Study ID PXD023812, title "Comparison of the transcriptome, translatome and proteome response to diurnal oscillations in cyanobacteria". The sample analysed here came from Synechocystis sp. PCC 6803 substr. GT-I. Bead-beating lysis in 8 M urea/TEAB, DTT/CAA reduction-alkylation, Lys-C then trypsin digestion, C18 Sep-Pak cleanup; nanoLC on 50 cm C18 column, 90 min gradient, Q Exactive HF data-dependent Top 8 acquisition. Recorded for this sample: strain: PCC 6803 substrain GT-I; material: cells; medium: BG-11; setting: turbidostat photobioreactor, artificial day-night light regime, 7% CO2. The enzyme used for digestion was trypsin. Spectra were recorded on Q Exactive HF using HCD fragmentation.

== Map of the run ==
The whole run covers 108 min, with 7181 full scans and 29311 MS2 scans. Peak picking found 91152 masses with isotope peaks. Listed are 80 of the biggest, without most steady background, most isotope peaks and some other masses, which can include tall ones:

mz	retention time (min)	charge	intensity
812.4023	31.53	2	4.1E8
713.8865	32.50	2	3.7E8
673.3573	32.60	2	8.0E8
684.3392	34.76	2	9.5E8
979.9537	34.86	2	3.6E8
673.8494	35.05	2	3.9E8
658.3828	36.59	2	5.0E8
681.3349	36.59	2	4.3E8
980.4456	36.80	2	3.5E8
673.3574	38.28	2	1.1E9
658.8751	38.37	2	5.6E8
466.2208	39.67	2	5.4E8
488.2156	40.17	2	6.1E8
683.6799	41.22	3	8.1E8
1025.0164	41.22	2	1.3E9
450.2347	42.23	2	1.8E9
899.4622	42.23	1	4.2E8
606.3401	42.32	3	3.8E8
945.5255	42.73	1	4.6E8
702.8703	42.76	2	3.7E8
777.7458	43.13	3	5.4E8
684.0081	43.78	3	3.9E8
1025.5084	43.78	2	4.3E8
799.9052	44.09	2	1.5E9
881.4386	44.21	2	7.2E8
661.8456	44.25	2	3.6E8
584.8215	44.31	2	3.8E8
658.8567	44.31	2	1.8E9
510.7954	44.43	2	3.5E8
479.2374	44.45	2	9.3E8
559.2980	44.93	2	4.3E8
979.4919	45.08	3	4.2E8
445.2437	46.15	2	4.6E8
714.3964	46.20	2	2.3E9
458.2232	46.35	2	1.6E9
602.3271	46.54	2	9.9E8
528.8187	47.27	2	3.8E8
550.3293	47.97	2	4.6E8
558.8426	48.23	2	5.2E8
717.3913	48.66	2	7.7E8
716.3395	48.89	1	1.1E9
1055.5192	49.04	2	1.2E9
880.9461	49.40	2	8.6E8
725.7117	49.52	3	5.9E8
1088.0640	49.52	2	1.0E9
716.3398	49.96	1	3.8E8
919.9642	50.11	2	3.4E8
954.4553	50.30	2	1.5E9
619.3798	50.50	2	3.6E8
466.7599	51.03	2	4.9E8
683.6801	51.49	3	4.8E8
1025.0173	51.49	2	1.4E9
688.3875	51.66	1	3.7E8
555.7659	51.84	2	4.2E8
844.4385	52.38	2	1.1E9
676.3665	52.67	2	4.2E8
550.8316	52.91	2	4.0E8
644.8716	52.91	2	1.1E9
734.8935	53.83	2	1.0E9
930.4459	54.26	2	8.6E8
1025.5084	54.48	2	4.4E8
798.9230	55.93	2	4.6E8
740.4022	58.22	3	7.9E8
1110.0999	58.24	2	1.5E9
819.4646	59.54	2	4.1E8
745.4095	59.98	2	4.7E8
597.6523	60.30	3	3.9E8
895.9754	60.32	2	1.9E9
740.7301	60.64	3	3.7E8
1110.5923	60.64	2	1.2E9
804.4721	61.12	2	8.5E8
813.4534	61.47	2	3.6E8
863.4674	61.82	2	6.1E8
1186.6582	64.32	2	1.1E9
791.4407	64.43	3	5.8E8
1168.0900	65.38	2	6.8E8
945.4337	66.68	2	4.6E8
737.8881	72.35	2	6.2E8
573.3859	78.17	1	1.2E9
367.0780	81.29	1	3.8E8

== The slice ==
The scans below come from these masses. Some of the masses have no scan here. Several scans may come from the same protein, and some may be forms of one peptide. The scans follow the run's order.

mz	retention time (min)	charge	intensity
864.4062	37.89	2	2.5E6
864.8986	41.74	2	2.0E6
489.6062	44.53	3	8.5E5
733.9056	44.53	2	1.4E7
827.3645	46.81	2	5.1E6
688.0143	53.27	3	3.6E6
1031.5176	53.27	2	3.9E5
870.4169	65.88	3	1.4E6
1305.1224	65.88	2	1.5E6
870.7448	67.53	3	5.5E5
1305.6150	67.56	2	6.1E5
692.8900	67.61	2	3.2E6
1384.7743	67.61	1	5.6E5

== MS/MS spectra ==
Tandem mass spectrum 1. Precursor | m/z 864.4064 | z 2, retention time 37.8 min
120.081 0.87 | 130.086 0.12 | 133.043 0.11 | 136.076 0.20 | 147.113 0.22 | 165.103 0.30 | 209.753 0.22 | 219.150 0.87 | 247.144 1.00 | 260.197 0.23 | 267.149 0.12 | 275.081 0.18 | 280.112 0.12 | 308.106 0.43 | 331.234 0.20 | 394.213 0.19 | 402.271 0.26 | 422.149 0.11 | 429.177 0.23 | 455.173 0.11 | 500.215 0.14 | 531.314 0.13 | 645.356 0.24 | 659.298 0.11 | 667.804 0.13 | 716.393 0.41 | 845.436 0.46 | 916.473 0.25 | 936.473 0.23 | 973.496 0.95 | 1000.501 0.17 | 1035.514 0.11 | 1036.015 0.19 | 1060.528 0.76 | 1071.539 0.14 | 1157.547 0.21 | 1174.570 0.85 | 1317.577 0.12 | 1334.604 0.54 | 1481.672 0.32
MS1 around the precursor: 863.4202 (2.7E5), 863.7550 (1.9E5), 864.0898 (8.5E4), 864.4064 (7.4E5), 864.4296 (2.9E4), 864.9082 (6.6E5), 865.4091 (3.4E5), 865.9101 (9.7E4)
Fragment annotation: y1 +K = 147.113, y2 +I = 260.197, y3 +A = 331.234, y4 +A = 402.271, y5 +E = 531.314, y6 +N = 645.356, y7 +A = 716.393, y8 +E = 845.436, y9 +A = 916.473, y10 +G = 973.496, y11 +S = 1060.528, y12 +N = 1174.570, y13 +C(+57.02) = 1334.604, y13²⁺ = 667.804, y14 +F = 1481.672, b2 +VF = 247.144, b3 +F = 394.213, y1-NH3 = 130.086, y12-NH3 = 1157.547, y13-NH3 = 1317.577, a2 = 219.150, internal-C(+57.02)N = 275.081, internal-FC(+57.02)-CO = 280.112, internal-FC(+57.02) = 308.106, internal-FC(+57.02)N = 422.149, internal-FFC(+57.02) = 455.173, immonium F = 120.081, immonium C(cam) = 133.043
Shortlist:
#1 VFFC(+57.02)NSGAEANEAAIK (confident, 99%)

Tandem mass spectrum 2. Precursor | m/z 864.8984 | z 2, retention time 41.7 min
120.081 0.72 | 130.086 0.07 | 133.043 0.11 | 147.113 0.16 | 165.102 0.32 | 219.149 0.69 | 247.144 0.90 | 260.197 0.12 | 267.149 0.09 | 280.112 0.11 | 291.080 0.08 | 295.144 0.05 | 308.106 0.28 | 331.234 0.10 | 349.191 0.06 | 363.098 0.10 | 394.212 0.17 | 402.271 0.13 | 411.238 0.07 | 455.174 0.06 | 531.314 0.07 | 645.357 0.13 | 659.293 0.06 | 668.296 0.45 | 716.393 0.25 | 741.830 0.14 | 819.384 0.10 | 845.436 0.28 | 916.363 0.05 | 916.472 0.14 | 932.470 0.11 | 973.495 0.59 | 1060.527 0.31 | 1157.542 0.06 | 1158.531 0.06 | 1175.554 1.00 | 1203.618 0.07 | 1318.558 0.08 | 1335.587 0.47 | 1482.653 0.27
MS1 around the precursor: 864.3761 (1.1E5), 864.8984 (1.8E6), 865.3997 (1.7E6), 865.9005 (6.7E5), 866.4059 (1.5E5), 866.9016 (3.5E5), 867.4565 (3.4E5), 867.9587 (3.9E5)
Compared with scan 1, the neutral mass is about 0.98 Da heavier. Shared peaks include that scan's y4, y5, y6, y7, y8, y9, y10 and y11. Moved by the same mass, divided by the ion's charge: scan 1's y12 to 1175.554, y13 to 1335.587, y13²⁺ to 668.296, y14 to 1482.653.
Fragment annotation: y1 +K = 147.113, y2 +I = 260.197, y3 +A = 331.234, y4 +A = 402.271, y5 +E = 531.314, y6 +N = 645.357, y7 +A = 716.393, y8 +E = 845.436, y9 +A = 916.472, y10 +G = 973.495, y11 +S = 1060.527, y12 +N(+0.98) = 1175.554, y13 +C(+57.02) = 1335.587, y13²⁺ = 668.296, y14 +F = 1482.653, y14²⁺ = 741.830, b2 +VF = 247.144, b3 +F = 394.212, y1-NH3 = 130.086, y12-H2O = 1157.542, y12-NH3 = 1158.531, y13-NH3 = 1318.558, y13-H2O²⁺ = 659.293, a2 = 219.149, internal-FF-CO = 267.149, internal-FC(+57.02)-CO = 280.112, internal-FF = 295.144, internal-FC(+57.02) = 308.106, internal-C(+57.02)N(+0.98)S = 363.098, internal-FFC(+57.02) = 455.174, immonium F = 120.081, immonium C(cam) = 133.043
Shortlist:
#1 VFFC(+57.02)N(+0.98)SGAEANEAAIK (confident, 99%)

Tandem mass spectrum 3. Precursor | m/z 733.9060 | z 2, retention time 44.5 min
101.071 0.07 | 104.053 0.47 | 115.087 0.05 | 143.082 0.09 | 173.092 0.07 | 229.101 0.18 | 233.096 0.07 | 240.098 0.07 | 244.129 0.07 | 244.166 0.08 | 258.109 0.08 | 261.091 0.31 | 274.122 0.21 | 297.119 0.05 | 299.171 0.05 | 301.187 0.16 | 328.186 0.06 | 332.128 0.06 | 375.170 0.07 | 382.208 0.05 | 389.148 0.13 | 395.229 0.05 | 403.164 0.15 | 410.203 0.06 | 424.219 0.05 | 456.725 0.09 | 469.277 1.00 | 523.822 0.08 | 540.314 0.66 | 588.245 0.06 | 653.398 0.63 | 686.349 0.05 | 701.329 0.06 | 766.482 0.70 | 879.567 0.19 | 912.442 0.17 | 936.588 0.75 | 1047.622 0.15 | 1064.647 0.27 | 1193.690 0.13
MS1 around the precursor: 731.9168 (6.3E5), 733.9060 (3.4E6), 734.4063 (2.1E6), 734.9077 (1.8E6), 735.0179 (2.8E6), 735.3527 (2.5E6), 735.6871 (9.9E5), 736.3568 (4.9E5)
Fragment annotation: y2 +PK = 244.166, y3 +G = 301.187, y5 +PA = 469.277, y6 +A = 540.314, y7 +L = 653.398, y8 +L = 766.482, y9 +L = 879.567, y10 +G = 936.588, y11 +Q = 1064.647, y12 +E = 1193.690, b2 +AA = 143.082, b3 +M = 274.122, b4 +E = 403.164, b6 +QG = 588.245, b7 +L = 701.329, y11-NH3 = 1047.622, a2 = 115.087, a4 = 375.170, internal-ME-CO = 233.096, internal-EQ-H2O = 240.098, internal-EQ = 258.109, internal-ME = 261.091, internal-QGL = 299.171, internal-AME = 332.128, internal-MEQ = 389.148, immonium Q = 101.071, immonium M = 104.053
Shortlist:
#1 AAMEQGLLLAPAGPK (confident, 99%)

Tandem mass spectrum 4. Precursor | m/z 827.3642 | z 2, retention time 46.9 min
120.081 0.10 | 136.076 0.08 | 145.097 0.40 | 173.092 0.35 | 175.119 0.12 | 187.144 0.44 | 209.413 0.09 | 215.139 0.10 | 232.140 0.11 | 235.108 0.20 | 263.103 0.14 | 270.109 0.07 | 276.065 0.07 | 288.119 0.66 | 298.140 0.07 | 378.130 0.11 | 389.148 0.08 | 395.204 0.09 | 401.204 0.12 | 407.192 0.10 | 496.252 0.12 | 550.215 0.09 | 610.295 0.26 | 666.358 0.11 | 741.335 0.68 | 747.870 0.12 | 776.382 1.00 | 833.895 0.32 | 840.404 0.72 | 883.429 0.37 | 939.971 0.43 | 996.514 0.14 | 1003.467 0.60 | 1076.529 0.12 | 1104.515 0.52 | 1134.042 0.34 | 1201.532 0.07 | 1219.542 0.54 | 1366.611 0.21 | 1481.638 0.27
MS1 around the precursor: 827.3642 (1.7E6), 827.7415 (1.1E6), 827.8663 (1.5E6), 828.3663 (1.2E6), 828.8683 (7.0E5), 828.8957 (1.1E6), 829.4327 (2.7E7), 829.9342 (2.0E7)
Fragment annotation: y1 +R = 175.119, y2 +G = 232.140, y3 +Y = 395.204, y4 +T = 496.252, y5 +N = 610.295, y6 +M = 741.335, y7 +V = 840.404, y8 +Y = 1003.467, y9 +T = 1104.515, y10 +D = 1219.542, y11 +F = 1366.611, y12 +D = 1481.638, b2 +TA = 173.092, b3 +D = 288.119, b5 +FD = 550.215, y10-H2O = 1201.532, b3-H2O = 270.109, a2 = 145.097, internal-DF-CO = 235.108, internal-DF = 263.103, internal-DFD = 378.130, immonium F = 120.081, immonium Y = 136.076
Shortlist:
#1 TADFDTYVMNTYGR (confident, 99%)

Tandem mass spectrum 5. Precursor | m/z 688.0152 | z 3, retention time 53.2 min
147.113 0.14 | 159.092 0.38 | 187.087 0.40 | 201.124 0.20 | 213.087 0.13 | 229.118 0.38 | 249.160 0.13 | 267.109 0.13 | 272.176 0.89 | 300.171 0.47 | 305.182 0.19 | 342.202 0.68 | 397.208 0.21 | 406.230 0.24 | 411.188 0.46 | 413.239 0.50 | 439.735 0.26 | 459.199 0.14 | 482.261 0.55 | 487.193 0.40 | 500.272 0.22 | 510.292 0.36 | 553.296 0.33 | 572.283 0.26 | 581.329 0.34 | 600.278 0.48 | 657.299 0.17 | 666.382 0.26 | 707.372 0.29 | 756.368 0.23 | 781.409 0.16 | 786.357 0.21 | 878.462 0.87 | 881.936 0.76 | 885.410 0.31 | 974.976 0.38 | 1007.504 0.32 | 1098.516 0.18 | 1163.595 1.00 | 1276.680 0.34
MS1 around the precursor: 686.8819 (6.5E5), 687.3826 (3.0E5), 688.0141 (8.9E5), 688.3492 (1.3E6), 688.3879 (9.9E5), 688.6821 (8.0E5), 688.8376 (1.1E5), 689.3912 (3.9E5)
Fragment annotation: y1 +K = 147.113, y3 +SA = 305.182, y4 +T = 406.230, y5 +F = 553.296, y6 +I = 666.382, y7 +D = 781.409, y8 +P = 878.462, y8²⁺ = 439.735, y9 +E = 1007.504, y11 +GV = 1163.595, y12 +L = 1276.680, y13²⁺ +H = 707.372, y16²⁺ +GYE = 881.936, y17²⁺ +W = 974.976, b2 +LW = 300.171, b6 = 786.357, y2-NH3 = 201.124, a2 = 272.176, internal-PD = 213.087, internal-VE = 229.118, internal-EH = 267.109, internal-GYEH = 487.193, immonium W = 159.092
Shortlist:
#1 LWGYEHLGVEPDIFTSAK (confident, 99%)

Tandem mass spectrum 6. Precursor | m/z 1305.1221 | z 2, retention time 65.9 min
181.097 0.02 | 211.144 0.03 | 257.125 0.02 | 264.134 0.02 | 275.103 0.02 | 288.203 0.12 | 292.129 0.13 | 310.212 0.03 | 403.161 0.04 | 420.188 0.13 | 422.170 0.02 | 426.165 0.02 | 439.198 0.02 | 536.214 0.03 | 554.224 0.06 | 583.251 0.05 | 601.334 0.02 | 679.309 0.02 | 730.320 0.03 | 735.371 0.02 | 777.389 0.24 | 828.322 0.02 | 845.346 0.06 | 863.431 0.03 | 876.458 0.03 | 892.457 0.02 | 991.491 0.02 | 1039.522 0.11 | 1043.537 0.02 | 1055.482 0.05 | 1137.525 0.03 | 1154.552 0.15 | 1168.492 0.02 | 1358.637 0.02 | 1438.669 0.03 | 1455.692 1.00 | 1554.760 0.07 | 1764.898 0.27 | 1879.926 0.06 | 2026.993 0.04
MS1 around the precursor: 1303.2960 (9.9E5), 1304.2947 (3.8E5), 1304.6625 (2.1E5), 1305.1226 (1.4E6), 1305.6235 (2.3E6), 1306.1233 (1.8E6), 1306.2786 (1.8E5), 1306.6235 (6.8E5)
Fragment annotation: y2 +IR = 288.203, y6 = 777.389, y7 +V = 876.458, y8 +Y = 1039.522, y11 +GFD = 1358.637, y13 +VP = 1554.760, y15 +PL = 1764.898, y16 +D = 1879.926, y17 +F = 2026.993, b2 +YQ = 292.129, b3 +Q = 420.188, b4 +Y = 583.251, b5 +F = 730.320, b6 +D = 845.346, b8 +PL = 1055.482, b9 +V = 1154.552, b12 +PGF = 1455.692, b2-NH3 = 275.103, b3-NH3 = 403.161, b6-NH3 = 828.322, b9-NH3 = 1137.525, b12-NH3 = 1438.669, a2 = 264.134, internal-PL = 211.144, internal-QQ = 257.125, internal-PLV = 310.212, internal-YFD = 426.165, internal-QYF = 439.198, internal-QYFD = 554.224, internal-PGFDYV = 679.309
Shortlist:
#1 YQQYFDPLVPGFDYVPYNDIR (confident, 99%)

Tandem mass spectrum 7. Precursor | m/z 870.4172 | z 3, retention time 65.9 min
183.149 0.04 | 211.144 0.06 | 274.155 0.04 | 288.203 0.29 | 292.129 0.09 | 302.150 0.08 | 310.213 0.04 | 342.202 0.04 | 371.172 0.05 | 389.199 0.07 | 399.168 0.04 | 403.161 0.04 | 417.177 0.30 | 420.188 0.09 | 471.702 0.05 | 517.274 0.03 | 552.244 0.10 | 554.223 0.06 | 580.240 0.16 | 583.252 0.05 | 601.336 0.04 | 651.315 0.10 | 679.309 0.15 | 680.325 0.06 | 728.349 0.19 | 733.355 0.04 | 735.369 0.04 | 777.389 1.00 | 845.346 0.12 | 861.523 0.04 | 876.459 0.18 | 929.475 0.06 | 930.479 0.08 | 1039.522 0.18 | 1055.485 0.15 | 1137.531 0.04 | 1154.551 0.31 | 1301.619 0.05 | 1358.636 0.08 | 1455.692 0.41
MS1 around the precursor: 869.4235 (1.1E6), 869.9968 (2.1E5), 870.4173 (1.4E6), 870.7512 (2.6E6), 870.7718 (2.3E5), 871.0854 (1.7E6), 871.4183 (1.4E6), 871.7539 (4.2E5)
Same neutral mass as scan 6, at another charge and at about the same time. Shared peaks include scan 6's b8, b9, b12, y2, y6, y7, y8 and y11.
Fragment annotation: y2 +IR = 288.203, y4 +ND = 517.274, y6 +PY = 777.389, y6²⁺ = 389.199, y7 +V = 876.459, y8 +Y = 1039.522, y10 +FD = 1301.619, y10²⁺ = 651.315, y11 +G = 1358.636, y12²⁺ +P = 728.349, b2 +YQ = 292.129, b3 +Q = 420.188, b4 +Y = 583.252, b6 +FD = 845.346, b8 +PL = 1055.485, b9 +V = 1154.551, b12 +PGF = 1455.692, b3-NH3 = 403.161, b9-NH3 = 1137.531, internal-PL-CO = 183.149, internal-PL = 211.144, internal-PGF = 302.150, internal-PLV = 310.213, internal-PGFD = 417.177, internal-QYFD = 554.223, internal-PGFDY = 580.240, internal-PGFDYV = 679.309
Shortlist:
#1 YQQYFDPLVPGFDYVPYNDIR (confident, 99%)

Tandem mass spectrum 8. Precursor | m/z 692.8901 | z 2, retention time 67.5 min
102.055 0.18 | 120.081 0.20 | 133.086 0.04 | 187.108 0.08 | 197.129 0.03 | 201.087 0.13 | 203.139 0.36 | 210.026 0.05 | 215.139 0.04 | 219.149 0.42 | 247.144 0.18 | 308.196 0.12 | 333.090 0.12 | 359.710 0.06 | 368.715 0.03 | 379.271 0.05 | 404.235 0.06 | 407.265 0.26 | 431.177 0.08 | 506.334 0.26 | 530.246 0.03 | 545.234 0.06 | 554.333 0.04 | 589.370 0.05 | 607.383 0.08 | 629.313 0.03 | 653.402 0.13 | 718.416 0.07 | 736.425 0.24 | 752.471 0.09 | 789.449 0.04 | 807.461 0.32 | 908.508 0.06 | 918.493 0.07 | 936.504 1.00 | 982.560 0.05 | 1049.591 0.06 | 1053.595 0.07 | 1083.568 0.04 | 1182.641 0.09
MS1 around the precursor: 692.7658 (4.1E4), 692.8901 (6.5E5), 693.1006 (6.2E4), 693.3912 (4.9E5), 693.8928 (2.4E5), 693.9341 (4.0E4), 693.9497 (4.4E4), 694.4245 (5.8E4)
Fragment annotation: y2 +IA = 203.139, b2 +FV = 247.144, b5 +PPL = 554.333, b6 +V = 653.402, b7 +V = 752.471, b9 +TE = 982.560, b10 +A = 1053.595, b11 +E = 1182.641, a2 = 219.149, internal-PPL = 308.196, internal-VPPL = 407.265, internal-TEAE = 431.177, internal-PPLVV = 506.334, internal-PPLVVT = 607.383, immonium E = 102.055, immonium F = 120.081
Shortlist:
#1 FVPPLVVTEAEIA (confident, 99%)

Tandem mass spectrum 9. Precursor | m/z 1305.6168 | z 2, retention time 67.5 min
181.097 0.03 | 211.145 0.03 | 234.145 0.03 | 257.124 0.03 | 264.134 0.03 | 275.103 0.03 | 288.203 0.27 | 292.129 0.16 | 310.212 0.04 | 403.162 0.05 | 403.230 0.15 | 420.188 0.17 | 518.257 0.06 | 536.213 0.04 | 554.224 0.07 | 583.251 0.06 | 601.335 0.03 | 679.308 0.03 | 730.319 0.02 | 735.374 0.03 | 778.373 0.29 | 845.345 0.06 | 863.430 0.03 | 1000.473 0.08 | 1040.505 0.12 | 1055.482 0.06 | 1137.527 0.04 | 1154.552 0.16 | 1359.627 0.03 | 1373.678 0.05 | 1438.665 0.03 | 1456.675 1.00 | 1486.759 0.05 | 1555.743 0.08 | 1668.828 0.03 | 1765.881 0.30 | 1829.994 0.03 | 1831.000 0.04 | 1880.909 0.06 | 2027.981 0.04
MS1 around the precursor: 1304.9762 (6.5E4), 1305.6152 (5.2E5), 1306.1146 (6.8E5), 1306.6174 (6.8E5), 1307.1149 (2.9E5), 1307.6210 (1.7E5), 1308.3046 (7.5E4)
Relative to scan 7, the neutral mass is about 0.99 Da heavier. Recurring here: scan 7's b2, b3, b4, b6, b8, b9 and y2. Moved by the same mass: that scan's y4 to 518.257, y6 to 778.373, y8 to 1040.505, y11 to 1359.627.
Fragment annotation: y2 +IR = 288.203, y3 +D = 403.230, y4 +N(+0.98) = 518.257, y6 +PY = 778.373, y8 +YV = 1040.505, y11 +GFD = 1359.627, y12 +P = 1456.675, y13 +V = 1555.743, y14 +L = 1668.828, y15 +P = 1765.881, y16 +D = 1880.909, y17 +F = 2027.981, b2 +YQ = 292.129, b3 +Q = 420.188, b4 +Y = 583.251, b5 +F = 730.319, b6 +D = 845.345, b8 +PL = 1055.482, b9 +V = 1154.552, b2-NH3 = 275.103, b3-NH3 = 403.162, b9-NH3 = 1137.527, b12-NH3 = 1438.665, a2 = 264.134, internal-PL = 211.145, internal-QQ = 257.124, internal-PLV = 310.212, internal-QYFD = 554.224, internal-PGFDYV = 679.308
Shortlist:
#1 YQQYFDPLVPGFDYVPYN(+0.98)DIR (confident, 99%)

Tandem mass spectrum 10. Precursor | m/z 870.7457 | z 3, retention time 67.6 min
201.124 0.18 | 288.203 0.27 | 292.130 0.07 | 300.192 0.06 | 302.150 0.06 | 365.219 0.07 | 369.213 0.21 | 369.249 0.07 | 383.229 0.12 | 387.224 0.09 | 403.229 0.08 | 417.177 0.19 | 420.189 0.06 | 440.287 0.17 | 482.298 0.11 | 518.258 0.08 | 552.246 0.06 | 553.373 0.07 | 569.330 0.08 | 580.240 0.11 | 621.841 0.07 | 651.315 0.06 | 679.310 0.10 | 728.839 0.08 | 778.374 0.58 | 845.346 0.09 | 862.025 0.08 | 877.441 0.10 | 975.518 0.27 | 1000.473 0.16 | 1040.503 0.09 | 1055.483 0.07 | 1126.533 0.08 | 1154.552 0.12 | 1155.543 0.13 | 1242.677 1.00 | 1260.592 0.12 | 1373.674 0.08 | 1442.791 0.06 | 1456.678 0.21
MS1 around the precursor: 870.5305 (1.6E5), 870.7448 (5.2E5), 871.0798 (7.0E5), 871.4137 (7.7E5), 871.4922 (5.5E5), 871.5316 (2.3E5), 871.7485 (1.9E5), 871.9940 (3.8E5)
Same neutral mass as scan 9, in a different charge state and at about the same time. Shared peaks include that scan's b8, b9, y2, y3, y4, y6, y8 and y12.
Fragment annotation: y2 +IR = 288.203, y3 +D = 403.229, y4 +N(+0.98) = 518.258, y6 +PY = 778.374, y7 +V = 877.441, y8 +Y = 1040.503, y12 = 1456.678, y12²⁺ = 728.839, b2 +YQ = 292.130, b3 +Q = 420.189, b6 +YFD = 845.346, b8 +PL = 1055.483, b9 +V = 1154.552, internal-PGF = 302.150, internal-PGFD = 417.177, internal-PGFDY = 580.240, internal-PGFDYV = 679.310
Shortlist:
#1 YQQYFDPLVPGFDYVPYN(+0.98)DIR (confident, 99%)

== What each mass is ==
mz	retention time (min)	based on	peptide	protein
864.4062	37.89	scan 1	VFFC(+57.02)NSGAEANEAAIK	argD
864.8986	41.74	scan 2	VFFC(+57.02)N(+0.98)SGAEANEAAIK	argD
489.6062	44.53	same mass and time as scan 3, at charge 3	AAMEQGLLLAPAGPK	argD
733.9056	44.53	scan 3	AAMEQGLLLAPAGPK	argD
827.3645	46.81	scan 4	TADFDTYVMNTYGR	argD
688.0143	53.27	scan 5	LWGYEHLGVEPDIFTSAK	argD
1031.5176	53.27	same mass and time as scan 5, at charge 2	LWGYEHLGVEPDIFTSAK	argD
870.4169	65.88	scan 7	YQQYFDPLVPGFDYVPYNDIR	argD
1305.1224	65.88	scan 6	YQQYFDPLVPGFDYVPYNDIR	argD
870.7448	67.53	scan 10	YQQYFDPLVPGFDYVPYN(+0.98)DIR	argD
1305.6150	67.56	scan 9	YQQYFDPLVPGFDYVPYN(+0.98)DIR	argD
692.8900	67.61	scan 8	FVPPLVVTEAEIA	argD
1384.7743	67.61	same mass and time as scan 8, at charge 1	FVPPLVVTEAEIA	argD

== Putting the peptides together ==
- Scans 1, 2, 3, 4, 5, 6, 7, 8, 9 and 10: 6 peptides of Acetylornithine aminotransferase (argD, P73133). These scans cover residues 28-41, 120-135, 176-196, 263-280, 385-399 and 403-415 of its 429 residues.